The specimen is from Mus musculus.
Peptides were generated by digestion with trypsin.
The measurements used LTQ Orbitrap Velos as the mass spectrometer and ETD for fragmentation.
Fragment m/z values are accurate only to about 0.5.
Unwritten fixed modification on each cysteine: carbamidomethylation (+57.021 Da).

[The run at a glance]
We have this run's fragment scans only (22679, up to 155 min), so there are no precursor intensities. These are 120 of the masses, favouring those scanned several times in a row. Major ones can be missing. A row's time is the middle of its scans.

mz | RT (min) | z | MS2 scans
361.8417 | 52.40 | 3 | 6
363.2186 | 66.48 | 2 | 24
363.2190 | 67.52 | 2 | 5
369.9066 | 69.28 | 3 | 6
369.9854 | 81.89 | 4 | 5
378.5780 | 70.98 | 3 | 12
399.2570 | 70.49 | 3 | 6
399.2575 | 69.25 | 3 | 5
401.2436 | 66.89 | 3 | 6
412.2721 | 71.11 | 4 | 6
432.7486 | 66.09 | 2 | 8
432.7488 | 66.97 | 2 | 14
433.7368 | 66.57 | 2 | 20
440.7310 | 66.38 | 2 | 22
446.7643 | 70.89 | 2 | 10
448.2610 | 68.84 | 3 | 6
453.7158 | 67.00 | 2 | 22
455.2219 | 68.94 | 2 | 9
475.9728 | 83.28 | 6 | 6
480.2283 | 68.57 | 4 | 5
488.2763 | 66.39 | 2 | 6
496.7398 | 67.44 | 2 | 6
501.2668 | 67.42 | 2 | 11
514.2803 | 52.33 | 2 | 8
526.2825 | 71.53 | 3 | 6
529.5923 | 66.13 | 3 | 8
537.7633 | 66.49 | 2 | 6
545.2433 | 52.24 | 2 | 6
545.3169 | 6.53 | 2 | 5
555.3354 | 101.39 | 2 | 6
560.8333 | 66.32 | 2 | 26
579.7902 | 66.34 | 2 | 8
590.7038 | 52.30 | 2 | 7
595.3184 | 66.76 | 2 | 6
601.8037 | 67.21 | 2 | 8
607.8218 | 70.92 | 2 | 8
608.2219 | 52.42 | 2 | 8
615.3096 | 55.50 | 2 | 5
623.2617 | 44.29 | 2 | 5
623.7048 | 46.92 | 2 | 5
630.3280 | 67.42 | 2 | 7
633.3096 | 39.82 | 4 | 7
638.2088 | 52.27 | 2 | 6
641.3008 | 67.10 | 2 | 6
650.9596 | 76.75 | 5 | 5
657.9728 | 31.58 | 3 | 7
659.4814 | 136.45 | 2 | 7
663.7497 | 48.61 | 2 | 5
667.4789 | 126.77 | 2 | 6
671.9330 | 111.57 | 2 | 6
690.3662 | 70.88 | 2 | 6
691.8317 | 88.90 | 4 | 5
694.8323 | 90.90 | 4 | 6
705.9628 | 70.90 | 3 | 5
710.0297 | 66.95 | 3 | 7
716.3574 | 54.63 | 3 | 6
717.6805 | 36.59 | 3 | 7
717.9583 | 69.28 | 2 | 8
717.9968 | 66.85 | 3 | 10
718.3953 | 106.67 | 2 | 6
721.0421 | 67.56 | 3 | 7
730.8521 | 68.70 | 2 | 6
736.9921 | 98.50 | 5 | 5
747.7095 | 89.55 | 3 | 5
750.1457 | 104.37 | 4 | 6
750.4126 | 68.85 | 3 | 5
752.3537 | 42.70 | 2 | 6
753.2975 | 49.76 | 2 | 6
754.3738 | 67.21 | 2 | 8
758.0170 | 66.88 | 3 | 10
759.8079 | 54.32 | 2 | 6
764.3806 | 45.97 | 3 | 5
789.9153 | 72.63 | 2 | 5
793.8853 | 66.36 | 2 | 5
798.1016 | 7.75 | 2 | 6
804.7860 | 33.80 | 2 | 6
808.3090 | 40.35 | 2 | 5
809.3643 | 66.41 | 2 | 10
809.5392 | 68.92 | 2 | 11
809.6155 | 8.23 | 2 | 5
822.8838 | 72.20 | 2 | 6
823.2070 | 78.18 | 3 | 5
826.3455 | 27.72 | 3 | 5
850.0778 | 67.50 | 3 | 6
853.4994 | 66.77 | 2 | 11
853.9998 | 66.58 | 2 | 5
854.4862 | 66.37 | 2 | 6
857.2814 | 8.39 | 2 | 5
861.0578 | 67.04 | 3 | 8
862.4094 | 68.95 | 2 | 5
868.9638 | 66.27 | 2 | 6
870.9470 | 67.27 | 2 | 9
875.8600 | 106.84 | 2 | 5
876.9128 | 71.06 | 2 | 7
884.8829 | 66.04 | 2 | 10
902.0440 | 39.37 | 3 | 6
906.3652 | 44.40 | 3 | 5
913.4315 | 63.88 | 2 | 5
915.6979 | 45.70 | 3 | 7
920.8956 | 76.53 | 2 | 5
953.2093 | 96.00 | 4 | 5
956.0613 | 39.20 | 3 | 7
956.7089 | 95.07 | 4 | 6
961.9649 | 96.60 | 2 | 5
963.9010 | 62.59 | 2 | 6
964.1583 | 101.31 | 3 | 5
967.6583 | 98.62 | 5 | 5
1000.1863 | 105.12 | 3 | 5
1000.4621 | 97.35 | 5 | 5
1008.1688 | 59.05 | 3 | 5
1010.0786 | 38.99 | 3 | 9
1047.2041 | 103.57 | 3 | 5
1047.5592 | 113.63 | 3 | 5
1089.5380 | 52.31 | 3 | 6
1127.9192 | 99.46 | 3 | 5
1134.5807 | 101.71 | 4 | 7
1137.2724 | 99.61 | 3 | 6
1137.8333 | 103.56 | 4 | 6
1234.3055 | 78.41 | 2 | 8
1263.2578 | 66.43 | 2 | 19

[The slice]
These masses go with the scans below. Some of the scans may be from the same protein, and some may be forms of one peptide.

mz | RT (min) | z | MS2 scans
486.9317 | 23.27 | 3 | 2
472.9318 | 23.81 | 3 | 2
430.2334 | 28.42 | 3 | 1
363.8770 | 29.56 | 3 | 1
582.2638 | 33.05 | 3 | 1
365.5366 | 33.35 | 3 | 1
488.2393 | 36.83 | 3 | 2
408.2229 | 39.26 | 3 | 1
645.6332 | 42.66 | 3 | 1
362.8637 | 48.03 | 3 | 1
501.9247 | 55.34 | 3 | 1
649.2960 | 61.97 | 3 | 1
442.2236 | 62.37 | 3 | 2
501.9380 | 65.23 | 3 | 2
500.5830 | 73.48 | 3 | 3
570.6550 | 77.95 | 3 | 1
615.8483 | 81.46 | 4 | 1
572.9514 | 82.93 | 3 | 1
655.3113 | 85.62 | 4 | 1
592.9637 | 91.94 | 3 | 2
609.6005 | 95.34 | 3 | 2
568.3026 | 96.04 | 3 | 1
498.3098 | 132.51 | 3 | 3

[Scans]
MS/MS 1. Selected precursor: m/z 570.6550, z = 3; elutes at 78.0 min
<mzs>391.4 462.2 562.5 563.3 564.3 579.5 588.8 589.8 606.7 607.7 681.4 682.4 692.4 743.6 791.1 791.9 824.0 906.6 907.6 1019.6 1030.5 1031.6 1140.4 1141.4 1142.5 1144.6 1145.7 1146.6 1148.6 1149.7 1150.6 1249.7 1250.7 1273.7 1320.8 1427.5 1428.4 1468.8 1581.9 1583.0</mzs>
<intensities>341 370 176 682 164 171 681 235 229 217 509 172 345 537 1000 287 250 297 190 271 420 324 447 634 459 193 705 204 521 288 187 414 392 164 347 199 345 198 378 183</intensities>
Best hit: LLPPENKPLETAM[+15.9949]LK 99%
Ion assignments:
z3 +M[+15.9949]LK: 391.4
z4 +A: 462.2
z5 +T: 563.3
z6 +E: 692.4
z9 +KPL: 1030.5
z10 +N: 1144.6
z11 +E: 1273.7
c6: 681.4
c8 +KP: 906.6
c9 +L: 1019.6
c10 +E: 1148.6
c11 +T: 1249.7
c12 +A: 1320.8
z14(2+) or c14(2+): 791.1

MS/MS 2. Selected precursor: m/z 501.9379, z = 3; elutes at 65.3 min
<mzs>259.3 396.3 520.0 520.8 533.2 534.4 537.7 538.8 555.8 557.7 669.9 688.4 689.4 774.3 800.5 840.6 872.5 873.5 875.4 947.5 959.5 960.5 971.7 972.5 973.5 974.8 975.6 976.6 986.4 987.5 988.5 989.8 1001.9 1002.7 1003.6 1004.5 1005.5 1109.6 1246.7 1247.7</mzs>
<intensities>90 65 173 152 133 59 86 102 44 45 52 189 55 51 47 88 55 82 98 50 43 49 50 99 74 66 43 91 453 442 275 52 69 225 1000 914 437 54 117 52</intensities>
Best hit: LLM[+15.9949]EIIPEHHQK 90%
Ion assignments:
z2 +QK: 259.3
z3 +H: 396.3
z4 +H: 533.2
z7 +IPE: 872.5
c8: 972.5
c9 +H: 1109.6
c10 +H: 1246.7

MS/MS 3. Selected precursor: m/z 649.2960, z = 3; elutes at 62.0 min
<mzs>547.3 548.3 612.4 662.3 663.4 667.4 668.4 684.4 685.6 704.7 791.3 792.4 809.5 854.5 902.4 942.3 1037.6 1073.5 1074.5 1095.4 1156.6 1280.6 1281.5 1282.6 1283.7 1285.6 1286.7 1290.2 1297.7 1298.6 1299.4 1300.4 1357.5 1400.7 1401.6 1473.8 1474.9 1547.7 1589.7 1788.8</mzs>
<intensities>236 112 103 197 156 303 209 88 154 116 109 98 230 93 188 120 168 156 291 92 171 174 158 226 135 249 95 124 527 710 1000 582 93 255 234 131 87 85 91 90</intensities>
Best hit: ENVDHIQGVM[+15.9949]EDM[+15.9949]QLR 90%
Ion assignments:
z4: 547.3
z5 +D: 662.3
z6 +E: 791.3
z8 +VM[+15.9949]: 1037.6
c5: 612.4
c10: 1156.6
c11 +E: 1285.6
c12 +D: 1400.7
c13 +M[+15.9949]: 1547.7
c15 +QL: 1788.8

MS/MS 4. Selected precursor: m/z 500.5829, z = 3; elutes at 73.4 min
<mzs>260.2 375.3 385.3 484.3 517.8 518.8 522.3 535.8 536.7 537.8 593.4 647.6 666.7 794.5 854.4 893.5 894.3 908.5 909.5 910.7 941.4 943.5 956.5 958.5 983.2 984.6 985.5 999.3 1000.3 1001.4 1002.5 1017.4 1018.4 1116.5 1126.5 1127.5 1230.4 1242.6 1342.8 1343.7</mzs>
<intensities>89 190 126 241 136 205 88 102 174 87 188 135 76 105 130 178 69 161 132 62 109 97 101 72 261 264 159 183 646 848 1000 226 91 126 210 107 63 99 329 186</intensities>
Best hit: KNDM[+15.9949]ANM[+15.9949]YVLLR 99%
Ion assignments:
z3 +LLR: 385.3
z4 +V: 484.3
z6 +M[+15.9949]Y: 794.5
z7 +N: 908.5
z9 +M[+15.9949]A: 1126.5
c2 +KN: 260.2
c3 +D: 375.3
c4 +M[+15.9949]: 522.3
c5 +A: 593.4
c7 +NM[+15.9949]: 854.4
c8 +Y: 1017.4
c9 +V: 1116.5
c11 +LL: 1342.8

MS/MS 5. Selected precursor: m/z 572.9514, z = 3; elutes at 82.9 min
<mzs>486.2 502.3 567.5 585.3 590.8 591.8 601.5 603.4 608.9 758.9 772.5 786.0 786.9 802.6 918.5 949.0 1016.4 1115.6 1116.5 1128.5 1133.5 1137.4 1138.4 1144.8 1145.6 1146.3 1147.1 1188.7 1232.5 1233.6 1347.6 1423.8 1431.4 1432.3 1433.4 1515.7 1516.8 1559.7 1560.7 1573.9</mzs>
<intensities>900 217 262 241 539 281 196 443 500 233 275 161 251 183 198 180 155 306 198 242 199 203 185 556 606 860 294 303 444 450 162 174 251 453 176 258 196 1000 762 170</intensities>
Best hit: ESQLQEADSQVDLVR 99%
Ion assignments:
z4: 486.2
z5 +V: 585.3
z10: 1115.6
c5: 603.4
c8 +EAD: 918.5
c10 +SQ: 1133.5
c11 +V: 1232.5
c12 +D: 1347.6
c14 +LV: 1559.7

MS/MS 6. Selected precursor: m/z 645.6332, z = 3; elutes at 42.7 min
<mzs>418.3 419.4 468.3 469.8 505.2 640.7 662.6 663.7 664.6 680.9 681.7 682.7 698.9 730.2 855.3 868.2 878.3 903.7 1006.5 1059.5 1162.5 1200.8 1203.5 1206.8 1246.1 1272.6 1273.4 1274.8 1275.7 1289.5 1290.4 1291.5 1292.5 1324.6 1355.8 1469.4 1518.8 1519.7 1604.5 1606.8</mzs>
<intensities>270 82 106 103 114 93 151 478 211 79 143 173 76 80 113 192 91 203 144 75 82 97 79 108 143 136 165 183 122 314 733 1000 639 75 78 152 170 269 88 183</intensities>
Best hit: RPFSQGLQQM[+15.9949]M[+15.9949]DHEAK 90%
Ion assignments:
z4: 468.3
z6 +M[+15.9949]D: 730.2
z13: 1518.8
c3 +RPF: 418.3
c4 +S: 505.2
c9: 1059.5
c10 +M[+15.9949]: 1206.8
c14(2+): 868.2
c15(2+) +A: 903.7

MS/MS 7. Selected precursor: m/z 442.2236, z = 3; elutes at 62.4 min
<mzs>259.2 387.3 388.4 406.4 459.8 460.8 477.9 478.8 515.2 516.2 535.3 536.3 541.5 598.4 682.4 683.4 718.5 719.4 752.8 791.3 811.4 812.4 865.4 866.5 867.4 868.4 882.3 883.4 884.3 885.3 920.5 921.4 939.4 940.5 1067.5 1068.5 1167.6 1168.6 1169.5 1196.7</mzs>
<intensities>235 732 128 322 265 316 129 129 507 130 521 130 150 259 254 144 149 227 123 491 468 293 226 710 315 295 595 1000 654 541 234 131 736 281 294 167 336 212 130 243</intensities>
Best hit: IQQKM[+15.9949]EEFQK 50%; else IQQM[+15.9949]KEEFQK 20%
Ion assignments for the leading candidate:
z4: 535.3
z6 +M[+15.9949]E: 811.4
z7 +K: 939.4
c3 +IQQ: 387.3
c4 +K: 515.2
c6 +M[+15.9949]E: 791.3
c7 +E: 920.5
c7(2+): 460.8
z2 or c2: 259.2
z3 or z6(2+): 406.4
z9(2+) or c9(2+): 598.4
c8 or z8: 1067.5

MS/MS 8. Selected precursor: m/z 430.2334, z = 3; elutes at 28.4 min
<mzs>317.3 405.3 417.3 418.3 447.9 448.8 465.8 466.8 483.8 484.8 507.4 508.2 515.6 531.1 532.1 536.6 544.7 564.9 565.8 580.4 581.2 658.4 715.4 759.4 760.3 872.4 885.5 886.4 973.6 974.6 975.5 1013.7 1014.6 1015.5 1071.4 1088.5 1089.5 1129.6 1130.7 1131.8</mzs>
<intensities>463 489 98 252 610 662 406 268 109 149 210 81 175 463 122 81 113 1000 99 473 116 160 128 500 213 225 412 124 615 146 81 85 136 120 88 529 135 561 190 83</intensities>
Best hit: GSDKRPTLTDAK 99%
Ion assignments:
z3 +DAK: 317.3
z4 +T: 418.3
z5 +L: 531.1
z8 +RPT: 885.5
z9 +K: 1013.7
z9(2+): 507.4
z10(2+) +D: 564.9
c4: 405.3
c6 +RP: 658.4
c7 +T: 759.4
c8 +L: 872.4
c9 +T: 973.6
c10 +D: 1088.5
c10(2+): 544.7
c11(2+) +A: 580.4

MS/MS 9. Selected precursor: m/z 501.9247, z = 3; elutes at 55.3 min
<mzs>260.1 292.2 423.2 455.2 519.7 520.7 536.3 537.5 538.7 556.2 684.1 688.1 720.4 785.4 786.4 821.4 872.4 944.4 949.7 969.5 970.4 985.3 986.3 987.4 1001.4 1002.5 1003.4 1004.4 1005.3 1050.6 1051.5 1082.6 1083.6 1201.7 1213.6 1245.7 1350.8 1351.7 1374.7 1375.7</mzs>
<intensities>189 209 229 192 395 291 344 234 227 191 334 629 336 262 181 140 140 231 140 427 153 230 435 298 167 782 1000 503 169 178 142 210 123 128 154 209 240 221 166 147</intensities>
Best hit: HHYTQTAILYEK 99%
Ion assignments:
z2 +EK: 260.1
z3 +Y: 423.2
z4 +L: 536.3
z6 +AI: 720.4
z7 +T: 821.4
z9 +TQ: 1050.6
z10 +Y: 1213.6
z11 +H: 1350.8
c2 +HH: 292.2
c3 +Y: 455.2
c4 +T: 556.2
c6 +QT: 785.4
c8 +AI: 969.5
c9 +L: 1082.6
c10 +Y: 1245.7
c11 +E: 1374.7
c11(2+): 688.1

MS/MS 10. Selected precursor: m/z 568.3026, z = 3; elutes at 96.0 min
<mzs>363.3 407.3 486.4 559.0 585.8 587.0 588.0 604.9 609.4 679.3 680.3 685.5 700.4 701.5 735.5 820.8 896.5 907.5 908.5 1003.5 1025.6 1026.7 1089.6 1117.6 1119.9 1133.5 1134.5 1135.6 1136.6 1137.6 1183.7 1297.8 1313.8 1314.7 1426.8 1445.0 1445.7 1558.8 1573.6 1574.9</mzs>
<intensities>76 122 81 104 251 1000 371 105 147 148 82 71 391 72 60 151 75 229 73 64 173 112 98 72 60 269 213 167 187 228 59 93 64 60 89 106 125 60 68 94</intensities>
Best hit: M[+15.9949]IENASEVLITPLEK 99%
Ion assignments:
z8: 896.5
z9 +E: 1025.6
z11 +AS: 1183.7
z12 +N: 1297.8
z13 +E: 1426.8
c3 +M[+15.9949]IE: 407.3
c6 +NAS: 679.3
c8 +EV: 907.5
c10 +LI: 1133.5
c13 +TPL: 1445.0

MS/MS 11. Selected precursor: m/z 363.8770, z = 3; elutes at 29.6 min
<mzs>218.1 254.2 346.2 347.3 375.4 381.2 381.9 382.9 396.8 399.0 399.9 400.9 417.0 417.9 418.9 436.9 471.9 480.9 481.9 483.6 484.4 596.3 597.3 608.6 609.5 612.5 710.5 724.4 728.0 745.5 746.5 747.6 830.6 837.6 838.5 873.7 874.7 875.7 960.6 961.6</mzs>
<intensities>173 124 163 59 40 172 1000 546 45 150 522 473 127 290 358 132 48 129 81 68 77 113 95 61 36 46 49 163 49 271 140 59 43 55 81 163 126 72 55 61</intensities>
Best hit: HVLQIHQSK 99%
Ion assignments:
z2 +SK: 218.1
z3 +Q: 346.2
z5 +IH: 596.3
z6 +Q: 724.4
z7 +L: 837.6
c2 +HV: 254.2
c6: 745.5
c7 +Q: 873.7
c8 +S: 960.6
c8(2+): 480.9

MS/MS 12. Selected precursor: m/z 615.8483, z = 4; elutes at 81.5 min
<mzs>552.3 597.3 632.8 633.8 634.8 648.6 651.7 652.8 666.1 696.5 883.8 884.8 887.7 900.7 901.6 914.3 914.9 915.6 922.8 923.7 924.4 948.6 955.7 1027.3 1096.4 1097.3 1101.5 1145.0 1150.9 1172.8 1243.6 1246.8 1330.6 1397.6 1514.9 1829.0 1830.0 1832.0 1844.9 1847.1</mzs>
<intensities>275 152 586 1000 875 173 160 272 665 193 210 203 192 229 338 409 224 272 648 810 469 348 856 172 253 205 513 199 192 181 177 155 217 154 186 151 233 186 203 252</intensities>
Best hit: RPLPALPVSEAPAPSPAPSPAPGRK 60%
Ion assignments:
z7: 696.5
z20(2+): 955.7
z23(2+) +LPA: 1096.4
z24(2+) +P: 1145.0
c5: 552.3
c9: 948.6
c18(2+): 883.8

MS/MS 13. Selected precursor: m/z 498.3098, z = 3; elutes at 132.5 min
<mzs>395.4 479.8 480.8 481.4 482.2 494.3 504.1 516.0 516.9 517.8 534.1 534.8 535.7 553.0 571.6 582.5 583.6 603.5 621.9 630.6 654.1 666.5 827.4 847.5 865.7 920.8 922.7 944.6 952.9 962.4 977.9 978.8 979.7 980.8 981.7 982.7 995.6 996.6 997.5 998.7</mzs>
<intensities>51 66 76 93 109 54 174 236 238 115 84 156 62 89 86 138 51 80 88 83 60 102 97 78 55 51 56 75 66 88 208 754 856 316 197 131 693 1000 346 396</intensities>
Best hit: no reliable match

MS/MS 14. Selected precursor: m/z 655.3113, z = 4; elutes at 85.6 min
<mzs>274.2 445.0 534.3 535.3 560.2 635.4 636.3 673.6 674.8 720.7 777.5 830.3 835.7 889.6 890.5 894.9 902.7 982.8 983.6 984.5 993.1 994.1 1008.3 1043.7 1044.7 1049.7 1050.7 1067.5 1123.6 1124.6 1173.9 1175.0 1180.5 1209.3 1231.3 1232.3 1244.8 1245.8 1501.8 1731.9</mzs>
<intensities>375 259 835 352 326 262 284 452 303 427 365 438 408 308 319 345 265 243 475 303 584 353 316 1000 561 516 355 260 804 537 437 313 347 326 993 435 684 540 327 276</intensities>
Best hit: DLEM[+15.9949]VPDSM[+15.9949]LHPSTERPTFIDR 90%
Ion assignments:
z2 +DR: 274.2
z4 +FI: 534.3
z5 +T: 635.4
z7(2+) +RP: 445.0
z12(2+): 720.7
z18(2+): 1049.7
c9: 1067.5
c10 +L: 1180.5
c13 +HPS: 1501.8
c15 +TE: 1731.9
c17(2+) +RP: 993.1
c18(2+) +T: 1043.7
c20(2+) +FI: 1173.9
c21(2+) +D: 1231.3

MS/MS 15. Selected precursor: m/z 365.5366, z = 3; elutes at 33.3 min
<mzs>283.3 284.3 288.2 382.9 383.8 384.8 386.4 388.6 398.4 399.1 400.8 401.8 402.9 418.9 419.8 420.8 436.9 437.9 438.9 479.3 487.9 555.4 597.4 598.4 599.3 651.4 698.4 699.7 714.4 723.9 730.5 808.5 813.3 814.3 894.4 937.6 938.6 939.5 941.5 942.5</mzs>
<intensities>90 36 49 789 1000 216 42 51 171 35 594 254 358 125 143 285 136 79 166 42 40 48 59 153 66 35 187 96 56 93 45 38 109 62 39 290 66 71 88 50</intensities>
Best hit: HKDTVLPER 99%
Ion assignments:
z2 +ER: 288.2
z5 +VLP: 597.4
z6 +T: 698.4
z7 +D: 813.3
z8 +K: 941.5
c2 +HK: 283.3
c3 +D: 398.4
c5 +TV: 598.4
c7 +LP: 808.5
c8 +E: 937.6

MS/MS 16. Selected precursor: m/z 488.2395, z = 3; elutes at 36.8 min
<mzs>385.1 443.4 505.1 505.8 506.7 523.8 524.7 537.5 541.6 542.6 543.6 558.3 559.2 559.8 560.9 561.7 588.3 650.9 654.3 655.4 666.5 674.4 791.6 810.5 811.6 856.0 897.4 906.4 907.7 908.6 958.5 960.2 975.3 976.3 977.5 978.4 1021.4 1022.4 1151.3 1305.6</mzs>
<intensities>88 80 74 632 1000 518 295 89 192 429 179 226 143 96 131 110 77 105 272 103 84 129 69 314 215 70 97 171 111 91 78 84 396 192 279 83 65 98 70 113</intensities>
Best hit: SPLAGDDHSIHSAR 99%
Ion assignments:
z6: 654.3
z8 +DH: 906.4
z9 +D: 1021.4
c6: 558.3
c8 +DH: 810.5
c9 +S: 897.4
c10(2+) +I: 505.8
c13 +HSA: 1305.6

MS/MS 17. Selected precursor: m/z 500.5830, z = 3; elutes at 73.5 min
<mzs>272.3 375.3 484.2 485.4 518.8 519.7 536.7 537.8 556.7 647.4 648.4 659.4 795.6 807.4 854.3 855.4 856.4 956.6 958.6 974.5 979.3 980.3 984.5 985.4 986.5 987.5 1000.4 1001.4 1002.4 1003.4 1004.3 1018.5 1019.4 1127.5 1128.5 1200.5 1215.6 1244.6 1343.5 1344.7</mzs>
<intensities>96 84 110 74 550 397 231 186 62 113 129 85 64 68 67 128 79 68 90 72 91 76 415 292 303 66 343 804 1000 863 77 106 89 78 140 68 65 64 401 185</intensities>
The same precursor as scan 4 and at about the same time. The peaks in common include scan 4's c3, c7 and z4.
Best hit: KNDM[+15.9949]ANM[+15.9949]YVLLR 90%
Ion assignments:
z2 +LR: 272.3
z4 +VL: 484.2
z5 +Y: 647.4
z8 +ANM[+15.9949]: 979.3
c3 +KND: 375.3
c7: 854.3

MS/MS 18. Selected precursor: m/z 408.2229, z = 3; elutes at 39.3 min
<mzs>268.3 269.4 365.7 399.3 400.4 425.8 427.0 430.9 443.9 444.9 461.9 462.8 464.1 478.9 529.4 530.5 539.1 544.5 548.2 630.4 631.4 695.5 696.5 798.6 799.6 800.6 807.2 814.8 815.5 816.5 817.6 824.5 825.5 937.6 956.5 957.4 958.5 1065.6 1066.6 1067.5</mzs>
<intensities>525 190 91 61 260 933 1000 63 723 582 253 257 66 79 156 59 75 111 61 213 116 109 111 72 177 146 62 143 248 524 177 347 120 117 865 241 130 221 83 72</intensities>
Best hit: HLNPDTELKR 95%
Ion assignments:
z3 +LKR: 400.4
z4 +E: 529.4
z5 +T: 630.4
z8 +NPD: 956.5
c2 +HL: 268.3
c6: 695.5
c7 +E: 824.5
c8 +L: 937.6
c9 +K: 1065.6

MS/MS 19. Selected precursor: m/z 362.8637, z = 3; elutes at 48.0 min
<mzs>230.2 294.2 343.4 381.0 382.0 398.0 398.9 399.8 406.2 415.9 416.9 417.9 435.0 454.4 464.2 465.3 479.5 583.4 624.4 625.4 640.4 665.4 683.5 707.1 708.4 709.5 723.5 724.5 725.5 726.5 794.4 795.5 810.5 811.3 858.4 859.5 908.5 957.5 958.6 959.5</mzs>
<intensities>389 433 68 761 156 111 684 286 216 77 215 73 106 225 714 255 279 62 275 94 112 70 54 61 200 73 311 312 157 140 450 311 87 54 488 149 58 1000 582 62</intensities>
Best hit: YIAVCHPVK 99%
Ion assignments:
z2 +VK: 230.2
z6: 723.5
z7 +A: 794.4
z7(2+): 398.0
z8(2+) +I: 454.4
c2 +YI: 294.2
c6(2+): 381.0
c7 +P: 858.4
c8 +V: 957.5
c8(2+): 479.5
c4 or z4: 464.2
c5 or z5: 624.4

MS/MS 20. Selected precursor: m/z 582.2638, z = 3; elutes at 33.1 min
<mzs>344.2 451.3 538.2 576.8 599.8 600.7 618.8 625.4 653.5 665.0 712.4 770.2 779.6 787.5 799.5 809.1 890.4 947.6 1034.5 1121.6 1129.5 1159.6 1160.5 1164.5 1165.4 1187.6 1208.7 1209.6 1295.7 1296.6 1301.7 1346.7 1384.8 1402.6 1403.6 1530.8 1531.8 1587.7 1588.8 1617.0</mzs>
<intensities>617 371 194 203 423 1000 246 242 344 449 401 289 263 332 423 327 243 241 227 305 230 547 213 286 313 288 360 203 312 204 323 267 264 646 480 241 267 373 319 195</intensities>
Best hit: ATSSSSSSSGVGM[+15.9949]SVGQGR 99%
Ion assignments:
z3 +QGR: 344.2
z9: 890.4
z10 +G: 947.6
z11 +S: 1034.5
z12 +S: 1121.6
z13 +S: 1208.7
z14 +S: 1295.7
c5: 451.3
c6 +S: 538.2
c7 +S: 625.4
c8 +S: 712.4
c9 +S: 799.5
c13: 1159.6
c16 +SVG: 1402.6
c17 +Q: 1530.8
c18 +G: 1587.7

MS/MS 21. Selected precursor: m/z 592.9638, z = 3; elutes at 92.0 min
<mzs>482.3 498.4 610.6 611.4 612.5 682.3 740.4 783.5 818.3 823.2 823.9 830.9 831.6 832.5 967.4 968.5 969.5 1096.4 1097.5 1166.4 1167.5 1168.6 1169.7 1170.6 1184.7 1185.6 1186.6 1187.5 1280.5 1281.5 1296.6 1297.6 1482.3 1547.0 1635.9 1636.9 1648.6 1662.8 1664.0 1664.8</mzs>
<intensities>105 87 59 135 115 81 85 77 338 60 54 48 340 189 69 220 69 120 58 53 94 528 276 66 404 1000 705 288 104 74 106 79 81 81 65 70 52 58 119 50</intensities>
Best hit: TNHQLENLEAETAPLP 90%
Ion assignments:
z5: 482.3
z7 +AE: 682.3
z12: 1280.5
c6: 740.4
c8 +NL: 967.4
c9 +E: 1096.4
c11 +AE: 1296.6
c4 or y5: 498.4
z6 or c5: 611.4
c10 or z11: 1167.5

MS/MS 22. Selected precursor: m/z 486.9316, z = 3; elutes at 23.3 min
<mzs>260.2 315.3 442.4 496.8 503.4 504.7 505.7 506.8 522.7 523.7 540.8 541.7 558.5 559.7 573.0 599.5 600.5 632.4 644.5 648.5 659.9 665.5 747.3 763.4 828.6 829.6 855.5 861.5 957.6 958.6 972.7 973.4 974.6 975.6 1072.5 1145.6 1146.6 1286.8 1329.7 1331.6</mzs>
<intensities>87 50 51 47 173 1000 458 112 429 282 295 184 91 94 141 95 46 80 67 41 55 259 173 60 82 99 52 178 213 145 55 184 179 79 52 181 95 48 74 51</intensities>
Best hit: LELENRLSDLEK 40%; else KGFHLFGGFHRR 5%
Ion assignments for the leading candidate:
z8: 958.6
c8: 972.7
z2 or c2: 260.2
z11(2+) or c11(2+): 665.5

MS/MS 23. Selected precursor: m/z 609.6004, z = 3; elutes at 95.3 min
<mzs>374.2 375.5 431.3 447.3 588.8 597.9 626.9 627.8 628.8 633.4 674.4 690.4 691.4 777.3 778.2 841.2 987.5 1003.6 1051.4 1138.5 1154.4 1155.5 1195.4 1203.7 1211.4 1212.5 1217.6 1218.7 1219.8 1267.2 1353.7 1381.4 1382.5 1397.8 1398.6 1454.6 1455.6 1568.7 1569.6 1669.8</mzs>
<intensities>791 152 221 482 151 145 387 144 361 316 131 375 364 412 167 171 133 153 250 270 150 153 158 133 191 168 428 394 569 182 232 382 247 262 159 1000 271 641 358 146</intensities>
Best hit: no peptide assigned

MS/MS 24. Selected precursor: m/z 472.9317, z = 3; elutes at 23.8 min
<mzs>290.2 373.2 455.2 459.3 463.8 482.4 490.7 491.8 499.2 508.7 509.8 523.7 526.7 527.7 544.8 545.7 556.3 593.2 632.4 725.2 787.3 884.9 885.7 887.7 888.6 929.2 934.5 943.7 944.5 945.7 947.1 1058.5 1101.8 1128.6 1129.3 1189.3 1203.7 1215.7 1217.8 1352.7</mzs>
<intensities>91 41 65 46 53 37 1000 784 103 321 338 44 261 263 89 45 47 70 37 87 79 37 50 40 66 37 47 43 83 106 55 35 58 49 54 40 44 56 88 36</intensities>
Best hit: KGSDKRPTLTDAK 90%
Ion assignments:
z6: 632.4
z8 +RP: 885.7
z10 +DK: 1128.6
z11 +S: 1215.7
c3 +KGS: 290.2
c10: 1101.8

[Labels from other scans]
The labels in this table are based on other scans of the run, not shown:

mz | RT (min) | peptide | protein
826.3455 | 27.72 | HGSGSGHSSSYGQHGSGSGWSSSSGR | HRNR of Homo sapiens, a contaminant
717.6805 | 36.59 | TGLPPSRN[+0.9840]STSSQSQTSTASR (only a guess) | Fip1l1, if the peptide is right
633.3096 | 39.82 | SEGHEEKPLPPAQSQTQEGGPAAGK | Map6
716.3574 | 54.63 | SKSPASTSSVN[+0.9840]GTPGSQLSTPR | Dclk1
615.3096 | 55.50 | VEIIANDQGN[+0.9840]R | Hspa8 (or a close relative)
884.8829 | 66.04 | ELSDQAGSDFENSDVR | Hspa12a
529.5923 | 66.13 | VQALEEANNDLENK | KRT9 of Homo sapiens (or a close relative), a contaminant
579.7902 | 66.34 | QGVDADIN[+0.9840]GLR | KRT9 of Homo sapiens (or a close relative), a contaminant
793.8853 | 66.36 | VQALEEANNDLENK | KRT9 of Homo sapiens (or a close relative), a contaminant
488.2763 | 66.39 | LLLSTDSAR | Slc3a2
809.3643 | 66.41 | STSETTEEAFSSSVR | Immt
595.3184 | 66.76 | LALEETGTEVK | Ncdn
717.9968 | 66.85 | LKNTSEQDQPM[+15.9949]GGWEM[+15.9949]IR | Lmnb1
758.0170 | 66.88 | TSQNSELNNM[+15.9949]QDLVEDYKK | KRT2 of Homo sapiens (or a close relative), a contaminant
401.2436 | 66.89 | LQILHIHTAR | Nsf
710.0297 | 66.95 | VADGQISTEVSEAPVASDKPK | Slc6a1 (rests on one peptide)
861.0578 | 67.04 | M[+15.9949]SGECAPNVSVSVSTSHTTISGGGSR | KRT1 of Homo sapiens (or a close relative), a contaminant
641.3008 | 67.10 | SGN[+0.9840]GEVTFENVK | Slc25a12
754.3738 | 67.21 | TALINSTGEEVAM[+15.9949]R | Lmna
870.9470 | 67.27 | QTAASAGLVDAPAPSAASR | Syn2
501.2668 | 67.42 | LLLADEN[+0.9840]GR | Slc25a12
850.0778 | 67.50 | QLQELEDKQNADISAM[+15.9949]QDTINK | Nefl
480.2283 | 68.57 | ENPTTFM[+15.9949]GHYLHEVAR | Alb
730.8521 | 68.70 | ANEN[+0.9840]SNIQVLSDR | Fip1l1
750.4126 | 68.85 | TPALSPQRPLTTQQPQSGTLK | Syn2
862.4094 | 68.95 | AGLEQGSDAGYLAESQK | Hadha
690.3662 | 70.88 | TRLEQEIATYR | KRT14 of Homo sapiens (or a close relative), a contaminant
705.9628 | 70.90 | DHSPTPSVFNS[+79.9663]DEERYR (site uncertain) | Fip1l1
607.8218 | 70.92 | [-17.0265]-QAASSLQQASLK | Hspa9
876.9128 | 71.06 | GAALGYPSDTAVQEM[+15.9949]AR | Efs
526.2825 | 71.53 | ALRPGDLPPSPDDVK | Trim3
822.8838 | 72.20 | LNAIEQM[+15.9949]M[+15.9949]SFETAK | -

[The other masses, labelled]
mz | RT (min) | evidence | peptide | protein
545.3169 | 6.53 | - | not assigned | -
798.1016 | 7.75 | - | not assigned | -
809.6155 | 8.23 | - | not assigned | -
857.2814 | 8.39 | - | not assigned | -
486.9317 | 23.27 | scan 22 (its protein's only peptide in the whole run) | LELENRLSDLEK (only a guess) | Cep83, if the peptide is right (rests on one peptide)
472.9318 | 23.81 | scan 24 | KGSDKRPTLTDAK | Dgkb
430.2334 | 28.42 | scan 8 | GSDKRPTLTDAK | Dgkb
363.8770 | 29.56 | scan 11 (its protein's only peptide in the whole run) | HVLQIHQSK | Slc6a4 (rests on one peptide)
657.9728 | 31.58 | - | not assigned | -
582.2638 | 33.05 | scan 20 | ATSSSSSSSGVGM[+15.9949]SVGQGR | Lmnb2
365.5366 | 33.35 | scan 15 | HKDTVLPER | Ctif
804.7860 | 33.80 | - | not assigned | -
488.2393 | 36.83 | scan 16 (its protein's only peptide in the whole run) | SPLAGDDHSIHSAR | Inpp5e (rests on one peptide)
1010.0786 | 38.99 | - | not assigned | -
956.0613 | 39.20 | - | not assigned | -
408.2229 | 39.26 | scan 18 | HLNPDTELKR | Tcf25
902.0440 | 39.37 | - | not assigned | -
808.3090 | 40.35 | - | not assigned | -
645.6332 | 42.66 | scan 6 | RPFSQGLQQM[+15.9949]M[+15.9949]DHEAK | Spg7
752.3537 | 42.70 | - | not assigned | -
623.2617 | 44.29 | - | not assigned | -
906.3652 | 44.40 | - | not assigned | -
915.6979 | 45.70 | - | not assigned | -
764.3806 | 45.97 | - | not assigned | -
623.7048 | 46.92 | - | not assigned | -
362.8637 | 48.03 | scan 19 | YIAVCHPVK | Oprm1 (or a close relative)
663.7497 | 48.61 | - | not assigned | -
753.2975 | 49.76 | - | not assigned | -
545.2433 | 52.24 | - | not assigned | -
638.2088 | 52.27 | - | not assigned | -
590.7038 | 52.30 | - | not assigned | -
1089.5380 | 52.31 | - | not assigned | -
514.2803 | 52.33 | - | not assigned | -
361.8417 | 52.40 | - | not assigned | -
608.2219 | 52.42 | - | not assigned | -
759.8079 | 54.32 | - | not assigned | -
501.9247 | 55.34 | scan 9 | HHYTQTAILYEK | Bcar3
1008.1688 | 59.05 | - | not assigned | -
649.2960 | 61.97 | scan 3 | ENVDHIQGVM[+15.9949]EDM[+15.9949]QLR | Sestd1
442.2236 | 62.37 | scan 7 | IQQKM[+15.9949]EEFQK (uncertain) | -
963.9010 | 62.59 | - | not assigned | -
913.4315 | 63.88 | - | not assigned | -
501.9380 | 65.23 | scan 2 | LLM[+15.9949]EIIPEHHQK | Exoc7
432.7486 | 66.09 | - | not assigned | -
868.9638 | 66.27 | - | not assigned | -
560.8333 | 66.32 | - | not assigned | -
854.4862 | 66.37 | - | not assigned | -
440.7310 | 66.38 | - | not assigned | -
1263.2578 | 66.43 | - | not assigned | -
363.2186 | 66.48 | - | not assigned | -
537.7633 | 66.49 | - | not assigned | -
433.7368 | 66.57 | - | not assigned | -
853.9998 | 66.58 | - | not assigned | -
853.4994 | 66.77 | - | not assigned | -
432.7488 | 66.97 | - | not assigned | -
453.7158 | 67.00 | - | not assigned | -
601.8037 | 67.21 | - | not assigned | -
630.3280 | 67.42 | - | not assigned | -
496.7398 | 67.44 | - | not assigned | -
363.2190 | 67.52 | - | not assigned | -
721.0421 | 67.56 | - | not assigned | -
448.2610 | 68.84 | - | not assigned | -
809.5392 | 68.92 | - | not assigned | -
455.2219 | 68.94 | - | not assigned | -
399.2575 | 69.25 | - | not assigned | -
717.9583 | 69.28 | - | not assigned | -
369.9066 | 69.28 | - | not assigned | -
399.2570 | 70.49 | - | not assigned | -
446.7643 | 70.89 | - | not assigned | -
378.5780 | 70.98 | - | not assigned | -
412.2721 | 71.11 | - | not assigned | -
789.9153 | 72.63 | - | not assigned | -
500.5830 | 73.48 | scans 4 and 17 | KNDM[+15.9949]ANM[+15.9949]YVLLR | Cul2
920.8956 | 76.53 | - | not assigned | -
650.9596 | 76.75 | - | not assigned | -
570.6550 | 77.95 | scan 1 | LLPPENKPLETAM[+15.9949]LK | Bcar3
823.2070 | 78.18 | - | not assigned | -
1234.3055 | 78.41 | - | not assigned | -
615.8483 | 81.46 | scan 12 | RPLPALPVSEAPAPSPAPSPAPGRK (uncertain) | Efs, if the peptide is right
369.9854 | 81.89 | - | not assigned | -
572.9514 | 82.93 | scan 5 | ESQLQEADSQVDLVR | Arhgap26
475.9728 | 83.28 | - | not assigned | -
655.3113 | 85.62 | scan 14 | DLEM[+15.9949]VPDSM[+15.9949]LHPSTERPTFIDR | Ikzf4
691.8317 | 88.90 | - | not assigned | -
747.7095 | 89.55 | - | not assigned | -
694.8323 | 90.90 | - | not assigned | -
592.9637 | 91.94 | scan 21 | TNHQLENLEAETAPLP | Oprm1
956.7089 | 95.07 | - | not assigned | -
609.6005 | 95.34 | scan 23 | not assigned | -
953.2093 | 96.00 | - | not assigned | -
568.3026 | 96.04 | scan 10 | M[+15.9949]IENASEVLITPLEK | Arhgap26
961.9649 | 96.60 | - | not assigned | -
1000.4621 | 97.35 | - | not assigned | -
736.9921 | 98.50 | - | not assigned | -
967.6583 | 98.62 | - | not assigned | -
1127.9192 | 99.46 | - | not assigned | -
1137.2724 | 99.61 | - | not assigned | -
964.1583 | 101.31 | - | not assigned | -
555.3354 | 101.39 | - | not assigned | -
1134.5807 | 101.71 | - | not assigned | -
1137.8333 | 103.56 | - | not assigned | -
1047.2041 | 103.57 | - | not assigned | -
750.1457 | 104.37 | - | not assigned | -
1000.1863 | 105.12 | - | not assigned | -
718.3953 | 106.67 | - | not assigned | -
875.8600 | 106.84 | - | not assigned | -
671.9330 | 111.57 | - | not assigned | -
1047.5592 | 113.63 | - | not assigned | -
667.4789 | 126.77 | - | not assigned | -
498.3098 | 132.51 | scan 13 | not assigned | -
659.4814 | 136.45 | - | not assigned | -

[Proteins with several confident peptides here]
- Scans 1 and 9: 2 peptides of Breast cancer anti-estrogen resistance protein 3 homolog (Bcar3, Q9QZK2). These scans cover residues 519-533 and 666-677 of its 820 residues.
- Scans 5 and 10: 2 peptides of Rho GTPase-activating protein 26 (Arhgap26, Q6ZQ82). These scans cover residues 104-118 and 157-171 of its 814 residues.
- Scans 8 and 24: 2 peptides of Diacylglycerol kinase beta (Dgkb, Q6NS52). These scans cover residues 687-699 of its 802 residues.
- Scans 19 and 21: 2 peptides of Mu-type opioid receptor (Oprm1, P42866). These scans cover residues 166-174 and 383-398 of its 398 residues. 1 of the peptides could also come from a close relative.